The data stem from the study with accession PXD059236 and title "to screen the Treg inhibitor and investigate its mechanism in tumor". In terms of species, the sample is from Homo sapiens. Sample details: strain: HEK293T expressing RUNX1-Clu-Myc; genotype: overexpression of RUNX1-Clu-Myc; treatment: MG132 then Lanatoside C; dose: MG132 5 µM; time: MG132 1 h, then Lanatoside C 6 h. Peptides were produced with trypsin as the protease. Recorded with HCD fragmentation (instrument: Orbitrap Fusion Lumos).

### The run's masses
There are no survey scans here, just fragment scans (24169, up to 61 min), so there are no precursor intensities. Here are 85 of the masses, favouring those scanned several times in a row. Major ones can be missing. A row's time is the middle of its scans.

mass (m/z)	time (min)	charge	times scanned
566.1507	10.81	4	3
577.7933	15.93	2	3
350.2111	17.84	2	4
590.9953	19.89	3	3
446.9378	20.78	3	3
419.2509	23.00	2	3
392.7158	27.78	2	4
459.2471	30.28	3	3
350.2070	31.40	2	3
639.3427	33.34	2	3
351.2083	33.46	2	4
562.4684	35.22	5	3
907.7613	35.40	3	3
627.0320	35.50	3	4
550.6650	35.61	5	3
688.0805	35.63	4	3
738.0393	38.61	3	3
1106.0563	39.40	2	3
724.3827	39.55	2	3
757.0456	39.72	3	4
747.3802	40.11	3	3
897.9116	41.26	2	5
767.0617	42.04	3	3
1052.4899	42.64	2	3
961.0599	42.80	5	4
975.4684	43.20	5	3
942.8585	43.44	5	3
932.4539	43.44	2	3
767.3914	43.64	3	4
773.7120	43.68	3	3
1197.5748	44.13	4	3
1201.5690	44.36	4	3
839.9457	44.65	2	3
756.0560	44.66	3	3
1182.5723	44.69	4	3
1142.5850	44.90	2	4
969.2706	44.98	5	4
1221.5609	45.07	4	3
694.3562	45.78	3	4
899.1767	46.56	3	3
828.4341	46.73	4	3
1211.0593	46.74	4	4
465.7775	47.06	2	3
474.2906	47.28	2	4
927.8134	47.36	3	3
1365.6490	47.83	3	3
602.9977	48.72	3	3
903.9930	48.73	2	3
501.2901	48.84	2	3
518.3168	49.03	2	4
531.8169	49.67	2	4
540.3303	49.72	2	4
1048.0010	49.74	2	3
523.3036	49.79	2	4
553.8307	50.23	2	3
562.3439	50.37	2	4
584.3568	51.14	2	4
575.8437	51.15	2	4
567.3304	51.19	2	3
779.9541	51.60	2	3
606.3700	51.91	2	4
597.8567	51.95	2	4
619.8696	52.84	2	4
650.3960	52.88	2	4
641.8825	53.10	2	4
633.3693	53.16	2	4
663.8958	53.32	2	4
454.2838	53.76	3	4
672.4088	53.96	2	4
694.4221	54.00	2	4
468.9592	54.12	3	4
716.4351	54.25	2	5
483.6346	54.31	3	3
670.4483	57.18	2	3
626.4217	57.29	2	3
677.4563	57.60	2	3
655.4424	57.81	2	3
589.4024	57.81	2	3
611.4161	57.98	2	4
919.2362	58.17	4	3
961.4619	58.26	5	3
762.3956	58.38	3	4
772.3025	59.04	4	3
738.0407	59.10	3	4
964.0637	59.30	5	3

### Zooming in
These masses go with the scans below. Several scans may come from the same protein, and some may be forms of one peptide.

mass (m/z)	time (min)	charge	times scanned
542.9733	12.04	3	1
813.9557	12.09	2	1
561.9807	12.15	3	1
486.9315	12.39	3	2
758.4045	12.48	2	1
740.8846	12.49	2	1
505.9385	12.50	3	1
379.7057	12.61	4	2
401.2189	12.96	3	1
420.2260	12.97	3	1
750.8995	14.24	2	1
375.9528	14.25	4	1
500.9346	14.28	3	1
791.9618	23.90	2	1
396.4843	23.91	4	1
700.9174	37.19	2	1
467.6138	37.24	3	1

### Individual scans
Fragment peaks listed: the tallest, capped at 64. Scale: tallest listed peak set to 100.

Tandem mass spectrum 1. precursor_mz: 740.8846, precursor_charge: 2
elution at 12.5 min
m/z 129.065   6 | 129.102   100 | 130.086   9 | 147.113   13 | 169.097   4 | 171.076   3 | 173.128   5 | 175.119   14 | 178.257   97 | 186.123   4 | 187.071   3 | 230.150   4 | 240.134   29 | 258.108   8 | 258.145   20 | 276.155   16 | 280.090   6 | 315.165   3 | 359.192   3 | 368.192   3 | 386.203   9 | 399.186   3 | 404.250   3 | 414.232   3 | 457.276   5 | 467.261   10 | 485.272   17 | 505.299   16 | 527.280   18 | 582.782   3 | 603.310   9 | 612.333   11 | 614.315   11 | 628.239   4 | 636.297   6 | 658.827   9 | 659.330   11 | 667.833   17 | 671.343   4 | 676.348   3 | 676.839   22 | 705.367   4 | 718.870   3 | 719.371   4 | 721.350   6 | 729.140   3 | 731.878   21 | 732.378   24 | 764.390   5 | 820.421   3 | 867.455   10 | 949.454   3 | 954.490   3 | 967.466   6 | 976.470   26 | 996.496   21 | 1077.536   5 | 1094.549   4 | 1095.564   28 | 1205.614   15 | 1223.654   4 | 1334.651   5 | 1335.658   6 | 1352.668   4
Annotated peaks: 147.113 (y1 +K); 276.155 (y2 +E); 404.250 (y3 +K); 505.299 (y4 +T); 359.192 (y6(2+) +PD); 996.496 (y8 +E[Cation:Na]K); 1095.564 (y9 +V); 1223.654 (y10 +K); 612.333 (y10(2+)); 705.367 (y12(2+) +GE); 129.065 (b2 +AG); 258.108 (b3 +E); 386.203 (b4 +K); 485.272 (b5 +V); 636.297 (b6 +E[Cation:Na]); 764.390 (b7 +K); 976.470 (b9 +PD); 1205.614 (b11 +TK); 603.310 (b11(2+)); 1334.651 (b12 +E); 667.833 (b12(2+)); 129.102 (y1-H2O); 130.086 (y1-NH3); 258.145 (y2-H2O); 414.232 (y7-H2O(2+)); 368.192 (b4-H2O); 467.261 (b5-H2O); 658.827 (b12-H2O(2+)); 457.276 (a5); 731.878 (precursor-H2O(2+)); 187.071 (int. GE); 230.150 (int. TK); 315.165 (int. GEK); 659.330 (b12-H2O(2+) M+1); 732.378 (precursor-H2O(2+) M+1); 1335.658 (b12 M+1)
Putative IDs:
1. AGEKVEKPDTKEK with a sodium ion in place of a proton (+21.982 Da); the site is not settled | good, 90%

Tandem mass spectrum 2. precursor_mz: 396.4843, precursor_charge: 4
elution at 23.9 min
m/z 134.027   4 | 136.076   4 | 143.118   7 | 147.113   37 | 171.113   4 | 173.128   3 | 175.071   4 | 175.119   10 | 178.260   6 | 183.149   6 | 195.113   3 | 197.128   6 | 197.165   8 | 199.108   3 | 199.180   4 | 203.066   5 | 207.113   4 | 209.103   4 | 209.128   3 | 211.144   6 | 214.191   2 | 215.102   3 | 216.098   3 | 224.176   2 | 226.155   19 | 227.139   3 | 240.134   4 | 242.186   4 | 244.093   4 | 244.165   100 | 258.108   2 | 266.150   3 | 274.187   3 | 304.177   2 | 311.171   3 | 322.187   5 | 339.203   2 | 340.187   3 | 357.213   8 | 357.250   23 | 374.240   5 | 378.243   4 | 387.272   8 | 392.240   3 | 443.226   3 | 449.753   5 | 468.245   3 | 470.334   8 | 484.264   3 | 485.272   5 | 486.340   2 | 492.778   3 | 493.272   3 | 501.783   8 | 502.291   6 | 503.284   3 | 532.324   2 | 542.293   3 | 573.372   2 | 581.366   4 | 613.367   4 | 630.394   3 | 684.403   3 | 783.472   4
Annotated peaks: 147.113 (y1 +K); 244.165 (y2 +P); 357.250 (y3 +L); 470.334 (y4 +I); 242.186 (b2 +KI); 357.213 (b3 +D); 485.272 (b4 +Q); 613.367 (b5 +K); 684.403 (b6 +A); 783.472 (b7 +V); 392.240 (b7(2+)); 449.753 (b8(2+) +D); 493.272 (b9(2+) +S); 226.155 (y2-H2O); 227.139 (y2-NH3); 581.366 (y5-NH3); 224.176 (b2-H2O); 339.203 (b3-H2O); 340.187 (b3-NH3); 468.245 (b4-NH3); 484.264 (b9-H2O(2+)); 214.191 (a2); 143.118 (int. AV-CO); 171.113 (int. AV); 175.071 (int. DS-CO); 183.149 (int. LP-CO); 203.066 (int. DS); 211.144 (int. LP); 215.102 (int. VD); 216.098 (int. SQ); 244.093 (int. DQ); 443.226 (int. DQKA)
Putative IDs:
1. KIDQKAVDSQILPK | firm, 99%

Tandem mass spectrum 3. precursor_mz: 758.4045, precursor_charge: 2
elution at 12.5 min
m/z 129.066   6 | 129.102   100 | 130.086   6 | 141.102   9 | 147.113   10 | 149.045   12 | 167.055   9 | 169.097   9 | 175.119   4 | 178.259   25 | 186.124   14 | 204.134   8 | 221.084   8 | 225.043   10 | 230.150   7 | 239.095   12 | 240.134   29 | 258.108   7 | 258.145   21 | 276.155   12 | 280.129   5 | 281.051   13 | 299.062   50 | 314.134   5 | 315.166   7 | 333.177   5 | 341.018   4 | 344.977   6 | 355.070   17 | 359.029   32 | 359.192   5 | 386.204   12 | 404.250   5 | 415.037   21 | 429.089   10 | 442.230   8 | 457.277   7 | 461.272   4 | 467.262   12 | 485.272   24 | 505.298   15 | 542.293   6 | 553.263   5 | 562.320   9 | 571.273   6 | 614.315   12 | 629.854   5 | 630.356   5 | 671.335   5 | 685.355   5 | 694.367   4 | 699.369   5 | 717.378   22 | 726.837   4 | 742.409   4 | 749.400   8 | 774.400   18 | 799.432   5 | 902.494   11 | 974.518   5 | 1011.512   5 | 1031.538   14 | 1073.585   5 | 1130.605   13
Against scan 1, this peptide measures about 35.04 Da heavier. Shared peaks include that scan's b3, b4, b5, y1, y2, y3, y4 and y6(2+). Shifted by that mass, divided by the ion's charge: that scan's b7 to 799.432, b9 to 1011.512, b12(2+) to 685.355, y8 to 1031.538, y9 to 1130.605.
Annotated peaks: 147.113 (y1 +K); 276.155 (y2 +E); 404.250 (y3 +K); 505.298 (y4 +T); 717.378 (y6 +PD); 359.192 (y6(2+)); 902.494 (y7 +K[Carbamidomethyl]); 1031.538 (y8 +E); 1130.605 (y9 +V); 629.854 (y10(2+) +K); 129.066 (b2 +AG); 258.108 (b3 +E); 386.204 (b4 +K); 485.272 (b5 +V); 614.315 (b6 +E); 799.432 (b7 +K[Carbamidomethyl]); 1011.512 (b9 +PD); 685.355 (b12(2+) +TKE); 129.102 (y1-H2O); 130.086 (y1-NH3); 258.145 (y2-H2O); 699.369 (y6-H2O); 467.262 (b5-H2O); 457.277 (a5); 749.400 (precursor-H2O(2+)); 314.134 (int. PDT); 315.166 (int. GEK); 442.230 (int. PDTK); 571.273 (int. PDTKE); 630.356 (y10(2+) M+1)
Putative IDs:
1. AGEKVEK[Carbamidomethyl]PDTKEK | fair, 75%
2. something else | speculative, 25%

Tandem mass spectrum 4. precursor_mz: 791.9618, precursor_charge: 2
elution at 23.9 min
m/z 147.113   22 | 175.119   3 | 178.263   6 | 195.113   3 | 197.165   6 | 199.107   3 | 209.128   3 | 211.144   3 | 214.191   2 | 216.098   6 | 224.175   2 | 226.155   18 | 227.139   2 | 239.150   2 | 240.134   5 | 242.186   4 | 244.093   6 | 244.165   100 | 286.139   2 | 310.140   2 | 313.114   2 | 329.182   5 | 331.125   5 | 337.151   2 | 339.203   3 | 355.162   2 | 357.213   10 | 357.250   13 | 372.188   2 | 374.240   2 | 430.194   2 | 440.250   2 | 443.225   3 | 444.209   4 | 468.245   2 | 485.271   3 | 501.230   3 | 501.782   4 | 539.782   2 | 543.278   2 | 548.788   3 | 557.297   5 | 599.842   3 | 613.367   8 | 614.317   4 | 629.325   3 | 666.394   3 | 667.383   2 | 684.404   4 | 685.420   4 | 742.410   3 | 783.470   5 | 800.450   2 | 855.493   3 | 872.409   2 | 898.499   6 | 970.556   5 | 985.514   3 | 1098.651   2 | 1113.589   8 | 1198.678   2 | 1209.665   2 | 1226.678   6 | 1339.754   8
Same neutral mass as scan 2, in a different charge state and at about the same time. Shared peaks include that scan's b3, b4, b5, b6, b7, y1, y2 and y3.
Annotated peaks: 147.113 (y1 +K); 244.165 (y2 +P); 357.250 (y3 +L); 685.420 (y6 +SQI); 800.450 (y7 +D); 970.556 (y9 +AV); 1098.651 (y10 +K); 242.186 (b2 +KI); 357.213 (b3 +D); 485.271 (b4 +Q); 613.367 (b5 +K); 684.404 (b6 +A); 783.470 (b7 +V); 898.499 (b8 +D); 1113.589 (b10 +SQ); 557.297 (b10(2+)); 1226.678 (b11 +I); 1339.754 (b12 +L); 226.155 (y2-H2O); 227.139 (y2-NH3); 224.175 (b2-H2O); 339.203 (b3-H2O); 468.245 (b4-NH3); 666.394 (b6-H2O); 667.383 (b6-NH3); 548.788 (b10-NH3(2+)); 214.191 (a2); 1198.678 (a11); 211.144 (int. LP); 216.098 (int. SQ); 244.093 (int. DQ); 286.139 (int. AVD); 313.114 (int. DSQ-H2O); 329.182 (int. SQI); 331.125 (int. DSQ); 372.188 (int. DQK); 430.194 (int. VDSQ); 443.225 (int. DQKA); 444.209 (int. DSQI)
Putative IDs:
1. KIDQKAVDSQILPK | firm, 99%

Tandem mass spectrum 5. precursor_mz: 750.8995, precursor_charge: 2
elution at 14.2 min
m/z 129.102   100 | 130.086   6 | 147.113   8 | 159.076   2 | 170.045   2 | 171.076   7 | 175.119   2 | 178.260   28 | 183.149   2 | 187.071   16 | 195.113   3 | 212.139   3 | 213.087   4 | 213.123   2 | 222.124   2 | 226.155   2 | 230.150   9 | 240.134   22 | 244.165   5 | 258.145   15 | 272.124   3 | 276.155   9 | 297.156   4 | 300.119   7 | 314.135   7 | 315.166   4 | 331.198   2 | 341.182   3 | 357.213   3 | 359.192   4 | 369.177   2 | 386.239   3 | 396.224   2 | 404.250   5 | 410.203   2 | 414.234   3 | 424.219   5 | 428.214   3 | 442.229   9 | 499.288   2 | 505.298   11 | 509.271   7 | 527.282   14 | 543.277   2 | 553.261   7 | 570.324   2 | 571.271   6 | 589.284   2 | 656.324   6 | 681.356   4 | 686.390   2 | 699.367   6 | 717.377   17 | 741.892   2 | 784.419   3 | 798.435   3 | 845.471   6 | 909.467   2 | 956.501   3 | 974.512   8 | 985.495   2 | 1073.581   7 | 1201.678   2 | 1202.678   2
Against scan 1, the neutral mass is about 20.03 Da heavier. The peaks in common include scan 1's y1, y2, y3, y4 and y6(2+). Moved by the same mass: that scan's b6 to 656.324, b7 to 784.419.
Annotated peaks: 147.113 (y1 +K); 276.155 (y2 +E); 404.250 (y3 +K); 505.298 (y4 +T); 717.377 (y6 +PD); 359.192 (y6(2+)); 845.471 (y7 +K); 974.512 (y8 +E); 1073.581 (y9 +V); 1201.678 (y10 +K); 171.076 (b2 +[Acetyl]-AG); 300.119 (b3 +E); 428.214 (b4 +K); 527.282 (b5 +V); 656.324 (b6 +E); 784.419 (b7 +K); 129.102 (y1-H2O); 130.086 (y1-NH3); 258.145 (y2-H2O); 386.239 (y3-H2O); 699.367 (y6-H2O); 414.234 (y7-H2O(2+)); 956.501 (y8-H2O); 410.203 (b4-H2O); 509.271 (b5-H2O); 272.124 (a3); 499.288 (a5); 741.892 (precursor-H2O(2+)); 297.156 (int. GEK-H2O); 314.135 (int. PDT); 315.166 (int. GEK); 341.182 (int. KPD); 357.213 (int. EKV); 442.229 (int. KPDT); 571.271 (int. PDTKE); 1202.678 (y10 M+1)
Putative IDs:
1. [Acetyl]-AGEKVEKPDTKEK | firm, 99%

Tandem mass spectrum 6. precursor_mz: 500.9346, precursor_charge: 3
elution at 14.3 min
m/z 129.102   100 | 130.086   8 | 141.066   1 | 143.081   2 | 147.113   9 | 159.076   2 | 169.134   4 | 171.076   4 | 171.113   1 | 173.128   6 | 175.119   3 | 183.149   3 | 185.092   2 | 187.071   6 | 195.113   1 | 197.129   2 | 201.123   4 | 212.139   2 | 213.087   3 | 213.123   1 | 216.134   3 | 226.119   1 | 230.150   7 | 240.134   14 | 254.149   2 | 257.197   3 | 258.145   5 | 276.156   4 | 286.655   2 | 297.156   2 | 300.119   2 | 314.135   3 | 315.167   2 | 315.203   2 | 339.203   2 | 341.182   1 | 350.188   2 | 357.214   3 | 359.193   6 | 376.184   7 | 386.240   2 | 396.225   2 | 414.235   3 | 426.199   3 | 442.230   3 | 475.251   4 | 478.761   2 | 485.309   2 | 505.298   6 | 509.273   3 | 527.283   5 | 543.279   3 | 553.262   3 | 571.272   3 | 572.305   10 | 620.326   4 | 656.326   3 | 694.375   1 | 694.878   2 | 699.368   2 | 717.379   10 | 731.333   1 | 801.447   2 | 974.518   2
Same neutral mass as scan 5, in a different charge state and at about the same time. Shared peaks include that scan's b5, b6, y1, y2, y4, y6, y6(2+) and y8.
Annotated peaks: 147.113 (y1 +K); 276.156 (y2 +E); 505.298 (y4 +TK); 620.326 (y5 +D); 717.379 (y6 +P); 359.193 (y6(2+)); 974.518 (y8 +EK); 694.375 (y12(2+)); 171.076 (b2 +[Acetyl]-AG); 300.119 (b3 +E); 527.283 (b5 +KV); 656.326 (b6 +E); 129.102 (y1-H2O); 130.086 (y1-NH3); 258.145 (y2-H2O); 386.240 (y3-H2O); 699.368 (y6-H2O); 350.188 (y6-H2O(2+)); 414.235 (y7-H2O(2+)); 478.761 (y8-H2O(2+)); 509.273 (b5-H2O); 143.081 (a2); 297.156 (int. GEK-H2O); 314.135 (int. PDT); 315.167 (int. GEK); 339.203 (int. EKV-H2O); 341.182 (int. KPD); 357.214 (int. EKV); 442.230 (int. KPDT); 485.309 (int. KVEK); 571.272 (int. PDTKE); 694.878 (y12(2+) M+1)
Putative IDs:
1. [Acetyl]-AGEKVEKPDTKEK | firm, 99%

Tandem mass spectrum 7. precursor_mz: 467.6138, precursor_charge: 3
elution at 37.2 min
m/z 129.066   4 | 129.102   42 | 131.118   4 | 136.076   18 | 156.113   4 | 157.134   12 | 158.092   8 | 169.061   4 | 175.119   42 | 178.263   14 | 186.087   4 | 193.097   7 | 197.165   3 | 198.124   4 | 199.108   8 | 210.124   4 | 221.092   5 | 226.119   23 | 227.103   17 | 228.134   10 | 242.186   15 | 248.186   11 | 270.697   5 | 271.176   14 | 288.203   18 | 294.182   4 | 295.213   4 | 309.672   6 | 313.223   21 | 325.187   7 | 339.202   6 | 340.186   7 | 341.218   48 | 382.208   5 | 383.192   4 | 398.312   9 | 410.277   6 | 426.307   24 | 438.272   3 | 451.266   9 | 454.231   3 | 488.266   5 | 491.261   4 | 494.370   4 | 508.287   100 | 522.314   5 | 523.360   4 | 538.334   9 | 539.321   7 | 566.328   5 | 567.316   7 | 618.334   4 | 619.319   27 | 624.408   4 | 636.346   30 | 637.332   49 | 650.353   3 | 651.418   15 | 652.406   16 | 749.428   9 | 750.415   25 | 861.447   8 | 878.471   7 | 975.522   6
Annotated peaks: 175.119 (y1 +R); 288.203 (y2 +L); 451.266 (y3 +Y); 508.287 (y4 +G); 637.332 (y5 +Q[Deamidated]); 750.415 (y6 +L); 878.471 (y7 +Q); 975.522 (y8 +P); 488.266 (y8(2+)); 242.186 (b2 +IK); 313.223 (b3 +A); 426.307 (b4 +I); 523.360 (b5 +P); 651.418 (b6 +Q); 158.092 (y1-NH3); 271.176 (y2-NH3); 491.261 (y4-NH3); 861.447 (y7-NH3); 295.213 (b3-H2O); 438.272 (b8-H2O(2+)); 398.312 (a4); 193.097 (int. GY-CO); 198.124 (int. PQ-CO); 221.092 (int. GY); 226.119 (int. PQ); 339.202 (int. IPQ); 410.277 (int. KAIP); 136.076 (Imm-Y)
Putative IDs:
1. IKAIPQLQ[Deamidated]GYLR | fair, 65%
2. IKAIPQ[Deamidated]LQGYLR | speculative, 25%

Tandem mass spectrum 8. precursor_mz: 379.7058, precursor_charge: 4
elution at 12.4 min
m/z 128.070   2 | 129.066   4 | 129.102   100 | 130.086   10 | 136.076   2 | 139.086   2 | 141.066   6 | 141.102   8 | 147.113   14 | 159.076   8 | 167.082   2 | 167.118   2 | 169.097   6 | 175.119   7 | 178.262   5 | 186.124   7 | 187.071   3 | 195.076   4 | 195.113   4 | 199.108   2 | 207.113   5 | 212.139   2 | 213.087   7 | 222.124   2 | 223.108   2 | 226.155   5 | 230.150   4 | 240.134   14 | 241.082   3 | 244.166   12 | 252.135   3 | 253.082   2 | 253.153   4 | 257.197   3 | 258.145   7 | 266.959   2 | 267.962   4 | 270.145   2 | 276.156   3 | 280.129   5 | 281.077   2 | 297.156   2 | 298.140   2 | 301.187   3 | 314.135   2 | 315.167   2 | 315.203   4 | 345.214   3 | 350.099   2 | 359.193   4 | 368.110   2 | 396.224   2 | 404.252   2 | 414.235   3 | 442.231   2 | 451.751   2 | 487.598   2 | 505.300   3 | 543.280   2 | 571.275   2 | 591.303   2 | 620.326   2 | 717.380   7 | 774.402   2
Relative to scan 5, this peptide measures about 15.01 Da heavier. The peaks in common include scan 5's y1, y2, y3, y4, y6 and y6(2+).
Annotated peaks: 147.113 (y1 +K); 276.156 (y2 +E); 404.252 (y3 +K); 505.300 (y4 +T); 253.153 (y4(2+)); 620.326 (y5 +D); 717.380 (y6 +P); 359.193 (y6(2+)); 451.751 (y7(2+) +K[Carbamidomethyl]); 129.066 (b2 +AG); 129.102 (y1-H2O); 130.086 (y1-NH3); 258.145 (y2-H2O)
Putative IDs:
1. AGEKVEK[Carbamidomethyl]PDTKEK | fair, 75%
2. AGEK[Carbamidomethyl]VEKPDTKEK | speculative, 10%
3. something else | speculative, 15%

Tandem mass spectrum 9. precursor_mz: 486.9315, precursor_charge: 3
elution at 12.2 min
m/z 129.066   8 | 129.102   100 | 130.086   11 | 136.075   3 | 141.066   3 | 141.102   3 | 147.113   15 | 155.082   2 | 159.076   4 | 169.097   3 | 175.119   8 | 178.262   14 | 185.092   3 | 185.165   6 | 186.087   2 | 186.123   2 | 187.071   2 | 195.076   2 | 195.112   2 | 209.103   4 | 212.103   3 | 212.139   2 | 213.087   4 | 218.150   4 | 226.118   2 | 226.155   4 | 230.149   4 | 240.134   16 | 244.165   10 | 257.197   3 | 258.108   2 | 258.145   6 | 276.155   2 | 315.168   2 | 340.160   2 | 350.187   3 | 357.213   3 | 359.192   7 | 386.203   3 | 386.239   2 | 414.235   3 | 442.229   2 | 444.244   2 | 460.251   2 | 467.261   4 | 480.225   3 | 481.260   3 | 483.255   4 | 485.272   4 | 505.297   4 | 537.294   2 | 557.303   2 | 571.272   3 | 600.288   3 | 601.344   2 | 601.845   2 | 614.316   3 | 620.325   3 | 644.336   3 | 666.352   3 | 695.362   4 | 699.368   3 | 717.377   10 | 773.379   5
Relative to scan 1, this peptide measures about 21.98 Da lighter. Recurring here: that scan's b2, b3, b4, b5, y1, y2, y4 and y6(2+). Shifted by that mass, divided by the ion's charge: scan 1's b6 to 614.316, y10(2+) to 601.344.
Annotated peaks: 147.113 (y1 +K); 276.155 (y2 +E); 505.297 (y4 +TK); 620.325 (y5 +D); 717.377 (y6 +P); 359.192 (y6(2+)); 537.294 (y9(2+) +VEK); 601.344 (y10(2+) +K); 444.244 (y11(3+) +E); 129.066 (b2 +AG); 258.108 (b3 +E); 386.203 (b4 +K); 485.272 (b5 +V); 614.316 (b6 +E); 129.102 (y1-H2O); 130.086 (y1-NH3); 258.145 (y2-H2O); 386.239 (y3-H2O); 699.368 (y6-H2O); 350.187 (y6-H2O(2+)); 414.235 (y7-H2O(2+)); 185.092 (b4-NH3(2+)); 467.261 (b5-H2O); 481.260 (precursor-NH3(3+)); 315.168 (int. GEK); 357.213 (int. EKV); 442.229 (int. KPDT); 571.272 (int. PDTKE); 601.845 (y10(2+) M+1)
Putative IDs:
1. AGEKVEKPDTKEK | firm, 99%

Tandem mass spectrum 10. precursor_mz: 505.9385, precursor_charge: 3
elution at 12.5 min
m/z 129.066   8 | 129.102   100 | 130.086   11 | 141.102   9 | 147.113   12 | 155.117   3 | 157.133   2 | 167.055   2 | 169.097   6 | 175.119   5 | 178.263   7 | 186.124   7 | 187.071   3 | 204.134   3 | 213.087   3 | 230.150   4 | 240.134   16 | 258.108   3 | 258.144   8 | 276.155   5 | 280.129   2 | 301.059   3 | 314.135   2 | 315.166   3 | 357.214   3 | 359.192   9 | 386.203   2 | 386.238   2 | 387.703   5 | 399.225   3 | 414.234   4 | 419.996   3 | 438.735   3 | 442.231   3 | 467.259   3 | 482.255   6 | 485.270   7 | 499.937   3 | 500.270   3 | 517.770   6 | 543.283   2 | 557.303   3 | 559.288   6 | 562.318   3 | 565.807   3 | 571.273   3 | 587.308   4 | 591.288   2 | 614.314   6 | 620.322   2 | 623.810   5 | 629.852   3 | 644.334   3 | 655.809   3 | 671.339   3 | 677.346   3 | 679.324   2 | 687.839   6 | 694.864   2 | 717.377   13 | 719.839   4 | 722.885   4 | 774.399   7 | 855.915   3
Relative to scan 9, the neutral mass is about 57.02 Da heavier. The peaks in common include scan 9's b2, b3, b4, b5, b6, y1 and y2. Moved by the same mass, divided by the ion's charge: that scan's y4 to 562.318, y5 to 677.346, y6 to 774.399, y6(2+) to 387.703, y9(2+) to 565.807.
Annotated peaks: 147.113 (y1 +K); 276.155 (y2 +E); 562.318 (y4 +TK[Carbamidomethyl]); 677.346 (y5 +D); 774.399 (y6 +P); 387.703 (y6(2+)); 565.807 (y9(2+) +VEK); 629.852 (y10(2+) +K); 722.885 (y12(2+) +GE); 129.066 (b2 +AG); 258.108 (b3 +E); 386.203 (b4 +K); 485.270 (b5 +V); 614.314 (b6 +E); 129.102 (y1-H2O); 130.086 (y1-NH3); 258.144 (y2-H2O); 467.259 (b5-H2O); 499.937 (precursor-H2O(3+)); 314.135 (int. PDT); 315.166 (int. GEK); 357.214 (int. EKV); 414.234 (int. GEKV); 442.231 (int. KPDT); 500.270 (precursor-H2O(3+) M+1)
Putative IDs:
1. AGEKVEKPDTK[Carbamidomethyl]EK | tentative, 55%
2. AGEKVEK[Carbamidomethyl]PDTKEK | speculative, 15%
3. something else | speculative, 30%

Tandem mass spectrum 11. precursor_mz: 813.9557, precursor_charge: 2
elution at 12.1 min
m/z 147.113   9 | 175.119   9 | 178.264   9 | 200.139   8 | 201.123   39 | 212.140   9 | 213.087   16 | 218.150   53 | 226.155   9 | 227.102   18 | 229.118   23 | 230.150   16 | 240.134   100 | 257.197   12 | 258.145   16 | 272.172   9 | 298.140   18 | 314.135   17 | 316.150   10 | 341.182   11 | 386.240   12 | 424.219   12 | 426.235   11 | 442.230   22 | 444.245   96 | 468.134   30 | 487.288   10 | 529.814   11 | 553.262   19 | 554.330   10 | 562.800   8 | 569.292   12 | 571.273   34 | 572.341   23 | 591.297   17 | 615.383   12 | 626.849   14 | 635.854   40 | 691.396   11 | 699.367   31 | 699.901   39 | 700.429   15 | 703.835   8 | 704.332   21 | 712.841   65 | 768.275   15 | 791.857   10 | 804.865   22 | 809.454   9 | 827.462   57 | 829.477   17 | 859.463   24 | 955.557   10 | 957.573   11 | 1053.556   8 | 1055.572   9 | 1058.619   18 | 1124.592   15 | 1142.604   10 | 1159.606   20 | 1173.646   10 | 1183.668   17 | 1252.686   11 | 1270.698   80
Annotated peaks: 147.113 (y1 +K); 218.150 (y2 +A); 444.245 (y4 +PE); 572.341 (y5 +K); 700.429 (y6 +K); 829.477 (y7 +E); 957.573 (y8 +K); 1058.619 (y9 +T); 529.814 (y9(2+)); 1173.646 (y10 +D); 1270.698 (y11 +P); 635.854 (y11(2+)); 699.901 (y12(2+) +K); 229.118 (b2 +VE); 569.292 (b5 +KPD); 1055.572 (b9); 1183.668 (b10 +K); 200.139 (y2-H2O); 426.235 (y4-H2O); 554.330 (y5-H2O); 1252.686 (y11-H2O); 626.849 (y11-H2O(2+)); 201.123 (a2); 212.140 (int. TK-H2O); 213.087 (int. PD); 226.155 (int. KP); 227.102 (int. PE); 230.150 (int. TK); 240.134 (int. EK-H2O); 257.197 (int. KK); 258.145 (int. EK); 298.140 (int. PEA); 314.135 (int. PDT); 341.182 (int. KPD); 386.240 (int. KEK); 442.230 (int. KPDT); 487.288 (int. TKEK); 571.273 (int. PDTKE); 699.367 (int. PDTKEK)
Putative IDs:
1. VEKPDTKEKKPEAK | firm, 99%

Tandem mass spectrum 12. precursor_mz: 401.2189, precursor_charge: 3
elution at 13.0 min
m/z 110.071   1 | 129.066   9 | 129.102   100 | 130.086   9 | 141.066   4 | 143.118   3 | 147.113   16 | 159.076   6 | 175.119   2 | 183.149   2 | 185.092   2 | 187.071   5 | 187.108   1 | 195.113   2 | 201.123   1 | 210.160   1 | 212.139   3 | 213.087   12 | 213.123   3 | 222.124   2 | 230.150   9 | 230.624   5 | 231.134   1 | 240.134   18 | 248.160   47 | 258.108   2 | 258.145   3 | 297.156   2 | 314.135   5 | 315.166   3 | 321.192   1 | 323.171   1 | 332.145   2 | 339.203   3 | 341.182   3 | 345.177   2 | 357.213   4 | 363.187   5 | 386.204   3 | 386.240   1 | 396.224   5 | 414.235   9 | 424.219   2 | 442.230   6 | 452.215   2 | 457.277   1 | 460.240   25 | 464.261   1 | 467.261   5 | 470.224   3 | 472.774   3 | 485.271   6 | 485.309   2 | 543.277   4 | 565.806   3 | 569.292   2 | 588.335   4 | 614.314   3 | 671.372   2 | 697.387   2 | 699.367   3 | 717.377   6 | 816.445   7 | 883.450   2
Against scan 9, this peptide measures about 257.14 Da lighter. Shared peaks include that scan's b2, b3, b4, b5, b6 and y1. Moved by the same mass, divided by the ion's charge: scan 9's y4 to 248.160 (y2 here), y5 to 363.187 (y3 here), y6 to 460.240 (y4 here), y6(2+) to 230.624 (y4(2+) here), y10(2+) to 472.774 (y8(2+) here).
Annotated peaks: 147.113 (y1 +K); 248.160 (y2 +T); 363.187 (y3 +D); 460.240 (y4 +P); 230.624 (y4(2+)); 588.335 (y5 +K); 717.377 (y6 +E); 816.445 (y7 +V); 472.774 (y8(2+) +K); 565.806 (y10(2+) +GE); 129.066 (b2 +AG); 258.108 (b3 +E); 386.204 (b4 +K); 485.271 (b5 +V); 614.314 (b6 +E); 129.102 (y1-H2O); 130.086 (y1-NH3); 230.150 (y2-H2O); 231.134 (y2-NH3); 345.177 (y3-H2O); 442.230 (y4-H2O); 699.367 (y6-H2O); 464.261 (y8-NH3(2+)); 185.092 (b4-NH3(2+)); 467.261 (b5-H2O); 457.277 (a5); 159.076 (int. GE-CO); 187.071 (int. GE); 213.087 (int. PD); 240.134 (int. EK-H2O); 258.145 (int. EK); 297.156 (int. GEK-H2O); 314.135 (int. PDT); 315.166 (int. GEK); 339.203 (int. EKV-H2O); 341.182 (int. KPD); 357.213 (int. EKV); 414.235 (int. GEKV); 470.224 (int. EKPD); 485.309 (int. KVEK)
Putative IDs:
1. AGEKVEKPDTK | firm, 99%

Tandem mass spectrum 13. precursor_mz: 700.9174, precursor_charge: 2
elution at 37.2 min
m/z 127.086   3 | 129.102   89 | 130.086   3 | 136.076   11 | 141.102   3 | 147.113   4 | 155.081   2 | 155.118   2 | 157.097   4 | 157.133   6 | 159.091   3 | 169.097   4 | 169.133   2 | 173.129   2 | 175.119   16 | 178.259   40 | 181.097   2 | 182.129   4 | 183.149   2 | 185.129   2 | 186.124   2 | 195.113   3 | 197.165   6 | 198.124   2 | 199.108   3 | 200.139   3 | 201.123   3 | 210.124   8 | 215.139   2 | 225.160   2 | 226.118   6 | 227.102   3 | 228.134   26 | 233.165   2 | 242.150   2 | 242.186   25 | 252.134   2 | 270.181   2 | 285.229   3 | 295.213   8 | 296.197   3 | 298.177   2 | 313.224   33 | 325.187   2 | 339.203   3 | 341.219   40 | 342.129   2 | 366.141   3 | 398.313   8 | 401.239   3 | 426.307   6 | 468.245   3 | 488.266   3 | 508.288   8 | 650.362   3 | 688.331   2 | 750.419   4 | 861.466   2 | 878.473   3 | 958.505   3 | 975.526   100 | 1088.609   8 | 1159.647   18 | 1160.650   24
Annotated peaks: 175.119 (y1 +R); 508.288 (y4 +GYL); 750.419 (y6 +LQ[Deamidated]); 878.473 (y7 +Q); 975.526 (y8 +P); 488.266 (y8(2+)); 1088.609 (y9 +I); 1159.647 (y10 +A); 242.186 (b2 +IK); 313.224 (b3 +A); 426.307 (b4 +I); 958.505 (y8-NH3); 225.160 (b2-NH3); 295.213 (b3-H2O); 296.197 (b3-NH3); 285.229 (a3); 398.313 (a4); 157.133 (int. AI-CO); 185.129 (int. AI); 198.124 (int. PQ-CO); 200.139 (int. KA); 226.118 (int. PQ); 242.150 (int. QL); 339.203 (int. IPQ); 468.245 (int. PQLQ[Deamidated]); 688.331 (int. PQLQ[Deamidated]GY); 136.076 (Imm-Y); 1160.650 (y10 M+1)
Putative IDs:
1. IKAIPQLQ[Deamidated]GYLR | good, 95%

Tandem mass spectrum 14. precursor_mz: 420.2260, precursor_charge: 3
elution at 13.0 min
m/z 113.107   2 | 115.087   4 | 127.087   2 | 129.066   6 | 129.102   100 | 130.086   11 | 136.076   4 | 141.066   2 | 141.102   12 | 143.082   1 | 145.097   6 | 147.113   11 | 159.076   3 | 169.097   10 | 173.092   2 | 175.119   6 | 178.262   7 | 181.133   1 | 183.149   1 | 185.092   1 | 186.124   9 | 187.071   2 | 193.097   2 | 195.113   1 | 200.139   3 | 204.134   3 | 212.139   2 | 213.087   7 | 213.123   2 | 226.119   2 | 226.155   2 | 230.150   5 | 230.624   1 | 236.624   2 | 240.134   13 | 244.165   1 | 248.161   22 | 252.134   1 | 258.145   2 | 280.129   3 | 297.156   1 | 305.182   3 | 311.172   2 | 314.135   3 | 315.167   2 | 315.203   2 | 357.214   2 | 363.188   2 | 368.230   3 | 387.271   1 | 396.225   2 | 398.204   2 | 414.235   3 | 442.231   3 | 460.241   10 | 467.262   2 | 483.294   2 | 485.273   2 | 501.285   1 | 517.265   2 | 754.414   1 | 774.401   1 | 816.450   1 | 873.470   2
Relative to scan 12, this peptide measures about 57.02 Da heavier. Shared peaks include that scan's b2, b5, y1, y2, y3, y4 and y4(2+). Moved by the same mass, divided by the ion's charge: scan 12's y6 to 774.401, y7 to 873.470, y8(2+) to 501.285.
Annotated peaks: 147.113 (y1 +K); 248.161 (y2 +T); 363.188 (y3 +D); 460.241 (y4 +P); 230.624 (y4(2+)); 774.401 (y6 +EK[Carbamidomethyl]); 873.470 (y7 +V); 501.285 (y8(2+) +K); 129.066 (b2 +AG); 485.273 (b5 +EKV); 129.102 (y1-H2O); 130.086 (y1-NH3); 230.150 (y2-H2O); 173.092 (y3-H2O(2+)); 442.231 (y4-H2O); 185.092 (b4-NH3(2+)); 467.262 (b5-H2O); 297.156 (int. GEK-H2O); 314.135 (int. PDT); 315.167 (int. GEK); 357.214 (int. EKV); 396.225 (int. VEK[Carbamidomethyl]-H2O); 398.204 (int. K[Carbamidomethyl]PD); 414.235 (int. VEK[Carbamidomethyl])
Putative IDs:
1. AGEKVEK[Carbamidomethyl]PDTK | tentative, 60%
2. AGEKVE[Carbamidomethyl]KPDTK | speculative, 10%
3. something else | speculative, 30%

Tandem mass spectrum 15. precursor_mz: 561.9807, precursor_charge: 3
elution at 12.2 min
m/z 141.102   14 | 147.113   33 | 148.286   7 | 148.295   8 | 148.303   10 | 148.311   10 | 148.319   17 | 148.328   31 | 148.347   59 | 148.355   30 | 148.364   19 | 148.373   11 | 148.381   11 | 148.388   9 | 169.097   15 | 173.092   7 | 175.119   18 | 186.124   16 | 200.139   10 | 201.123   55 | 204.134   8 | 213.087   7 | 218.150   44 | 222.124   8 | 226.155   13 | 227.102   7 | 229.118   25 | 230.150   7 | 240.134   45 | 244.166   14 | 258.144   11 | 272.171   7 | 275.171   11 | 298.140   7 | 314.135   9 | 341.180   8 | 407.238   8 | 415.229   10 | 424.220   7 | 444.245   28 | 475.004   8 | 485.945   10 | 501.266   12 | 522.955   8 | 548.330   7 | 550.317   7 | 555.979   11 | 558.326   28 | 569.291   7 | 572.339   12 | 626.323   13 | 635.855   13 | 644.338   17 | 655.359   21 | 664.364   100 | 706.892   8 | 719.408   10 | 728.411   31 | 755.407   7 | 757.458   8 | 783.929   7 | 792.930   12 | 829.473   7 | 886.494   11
Relative to scan 11, the neutral mass is about 57.02 Da heavier. Shared peaks include that scan's b2, b5, y1, y2, y4 and y5. Shifted by that mass, divided by the ion's charge: that scan's y6 to 757.458, y7 to 886.494, y9(2+) to 558.326, y11(2+) to 664.364, y12(2+) to 728.411.
Annotated peaks: 147.113 (y1 +K); 218.150 (y2 +A); 444.245 (y4 +PE); 572.339 (y5 +K); 757.458 (y6 +K[Carbamidomethyl]); 886.494 (y7 +E); 558.326 (y9(2+) +TK); 664.364 (y11(2+) +PD); 728.411 (y12(2+) +K); 485.945 (y12(3+)); 792.930 (y13(2+) +E); 229.118 (b2 +VE); 569.291 (b5 +KPD); 200.139 (y2-H2O); 655.359 (y11-H2O(2+)); 719.408 (y12-H2O(2+)); 783.929 (y13-H2O(2+)); 201.123 (a2); 555.979 (precursor-H2O(3+)); 213.087 (int. PD); 226.155 (int. KP); 227.102 (int. PE); 230.150 (int. TK); 240.134 (int. EK-H2O); 258.144 (int. EK); 298.140 (int. PEA); 314.135 (int. PDT); 341.180 (int. KPD)
Putative IDs:
1. VEKPDTKEK[Carbamidomethyl]KPEAK | fair, 65%
2. VEKPDTK[Carbamidomethyl]EKKPEAK | speculative, 5%
3. something else | speculative, 30%

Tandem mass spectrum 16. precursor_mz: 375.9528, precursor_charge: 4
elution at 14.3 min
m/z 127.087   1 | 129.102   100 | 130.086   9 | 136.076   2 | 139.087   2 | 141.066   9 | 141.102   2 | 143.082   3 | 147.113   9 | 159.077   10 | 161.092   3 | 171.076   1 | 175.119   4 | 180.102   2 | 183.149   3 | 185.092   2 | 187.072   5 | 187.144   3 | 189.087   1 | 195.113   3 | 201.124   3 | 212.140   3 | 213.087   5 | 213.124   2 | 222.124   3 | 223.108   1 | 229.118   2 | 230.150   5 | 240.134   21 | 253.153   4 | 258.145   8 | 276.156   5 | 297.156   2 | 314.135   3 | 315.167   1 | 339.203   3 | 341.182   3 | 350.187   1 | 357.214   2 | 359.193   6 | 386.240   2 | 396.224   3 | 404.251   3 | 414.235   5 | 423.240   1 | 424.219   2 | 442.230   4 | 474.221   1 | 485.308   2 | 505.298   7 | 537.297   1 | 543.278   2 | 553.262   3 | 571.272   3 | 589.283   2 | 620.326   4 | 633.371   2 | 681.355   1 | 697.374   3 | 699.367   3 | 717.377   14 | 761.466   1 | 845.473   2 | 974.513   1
Same neutral mass as scan 6, in a different charge state and at about the same time. Shared peaks include that scan's b2, y1, y2, y4, y5, y6, y6(2+) and y8.
Annotated peaks: 147.113 (y1 +K); 276.156 (y2 +E); 404.251 (y3 +K); 505.298 (y4 +T); 253.153 (y4(2+)); 620.326 (y5 +D); 717.377 (y6 +P); 359.193 (y6(2+)); 845.473 (y7 +K); 423.240 (y7(2+)); 974.513 (y8 +E); 537.297 (y9(2+) +V); 171.076 (b2 +[Acetyl]-AG); 129.102 (y1-H2O); 130.086 (y1-NH3); 258.145 (y2-H2O); 386.240 (y3-H2O); 699.367 (y6-H2O); 350.187 (y6-H2O(2+)); 414.235 (y7-H2O(2+)); 143.082 (a2); 297.156 (int. GEK-H2O); 314.135 (int. PDT); 315.167 (int. GEK); 339.203 (int. EKV-H2O); 341.182 (int. KPD); 357.214 (int. EKV); 442.230 (int. KPDT); 474.221 (int. DTKE); 485.308 (int. KVEK); 571.272 (int. PDTKE)
Putative IDs:
1. [Acetyl]-AGEKVEKPDTKEK | firm, 99%

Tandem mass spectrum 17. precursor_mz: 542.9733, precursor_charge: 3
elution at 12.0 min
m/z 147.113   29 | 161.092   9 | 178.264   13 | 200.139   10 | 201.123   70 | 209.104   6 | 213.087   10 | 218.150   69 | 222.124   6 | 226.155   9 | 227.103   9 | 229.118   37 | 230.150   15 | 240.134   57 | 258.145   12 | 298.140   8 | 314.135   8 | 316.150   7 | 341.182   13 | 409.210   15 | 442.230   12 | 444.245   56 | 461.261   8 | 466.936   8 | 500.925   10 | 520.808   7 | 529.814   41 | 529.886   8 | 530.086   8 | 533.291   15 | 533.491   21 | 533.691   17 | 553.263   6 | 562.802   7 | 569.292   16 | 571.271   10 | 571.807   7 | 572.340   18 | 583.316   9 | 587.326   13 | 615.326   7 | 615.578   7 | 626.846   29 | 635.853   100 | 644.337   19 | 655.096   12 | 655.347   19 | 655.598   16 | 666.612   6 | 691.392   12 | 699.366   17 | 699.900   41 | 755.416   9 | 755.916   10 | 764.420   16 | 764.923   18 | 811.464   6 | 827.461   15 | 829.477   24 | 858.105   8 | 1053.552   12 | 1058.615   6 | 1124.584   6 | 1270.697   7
The same neutral mass as scan 11, at another charge and at about the same time. Shared peaks include that scan's y4, y5, y7, y9, y9(2+), y11, y11(2+) and y12(2+).
Annotated peaks: 147.113 (y1 +K); 218.150 (y2 +A); 444.245 (y4 +PE); 572.340 (y5 +K); 829.477 (y7 +EK); 1058.615 (y9 +TK); 529.814 (y9(2+)); 587.326 (y10(2+) +D); 1270.697 (y11 +P); 635.853 (y11(2+)); 699.900 (y12(2+) +K); 466.936 (y12(3+)); 764.420 (y13(2+) +E); 229.118 (b2 +VE); 569.292 (b5 +KPD); 200.139 (y2-H2O); 811.464 (y7-H2O); 520.808 (y9-H2O(2+)); 626.846 (y11-H2O(2+)); 691.392 (y12-NH3(2+)); 755.416 (y13-H2O(2+)); 755.916 (y13-NH3(2+)); 201.123 (a2); 213.087 (int. PD); 226.155 (int. KP); 227.103 (int. PE); 230.150 (int. TK); 240.134 (int. EK-H2O); 258.145 (int. EK); 298.140 (int. PEA); 314.135 (int. PDT); 341.182 (int. KPD); 442.230 (int. KPDT); 571.271 (int. PDTKE); 699.366 (int. PDTKEK); 764.923 (y13(2+) M+1)
Putative IDs:
1. VEKPDTKEKKPEAK | firm, 99%

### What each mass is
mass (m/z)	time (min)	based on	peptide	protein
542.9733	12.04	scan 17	VEKPDTKEKKPEAK	RPL6
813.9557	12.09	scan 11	VEKPDTKEKKPEAK	RPL6
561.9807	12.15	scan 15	VEKPDTKEK[Carbamidomethyl]KPEAK (uncertain)	RPL6, if the peptide is right
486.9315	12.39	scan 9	AGEKVEKPDTKEK	RPL6
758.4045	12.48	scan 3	AGEKVEK[Carbamidomethyl]PDTKEK (uncertain)	RPL6, if the peptide is right
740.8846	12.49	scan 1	AGEKVEKPDTKEK with a sodium ion in place of a proton (+21.982 Da) (unlocalised)	RPL6
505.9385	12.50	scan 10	AGEKVEKPDTK[Carbamidomethyl]EK (uncertain)	RPL6, if the peptide is right
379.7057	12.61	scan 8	AGEKVEK[Carbamidomethyl]PDTKEK (site uncertain)	RPL6
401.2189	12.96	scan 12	AGEKVEKPDTK	RPL6
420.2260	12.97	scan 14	AGEKVEK[Carbamidomethyl]PDTK (uncertain)	RPL6, if the peptide is right
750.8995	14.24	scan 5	[Acetyl]-AGEKVEKPDTKEK	RPL6
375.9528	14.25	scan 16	[Acetyl]-AGEKVEKPDTKEK	RPL6
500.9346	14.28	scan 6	[Acetyl]-AGEKVEKPDTKEK	RPL6
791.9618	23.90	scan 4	KIDQKAVDSQILPK	RPL6
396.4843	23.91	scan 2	KIDQKAVDSQILPK	RPL6
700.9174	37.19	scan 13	IKAIPQLQ[Deamidated]GYLR	RPL6
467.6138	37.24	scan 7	IKAIPQLQ[Deamidated]GYLR (site uncertain)	RPL6

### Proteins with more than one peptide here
- Scans 1, 2, 4, 5, 6, 7, 8, 9, 11, 12, 13, 16 and 17: 5 peptides of Large ribosomal subunit protein eL6 (RPL6, Q02878). These scans cover residues 2-19 and 247-272 of its 288 residues. Scans 3, 10, 14 and 15 may belong here too.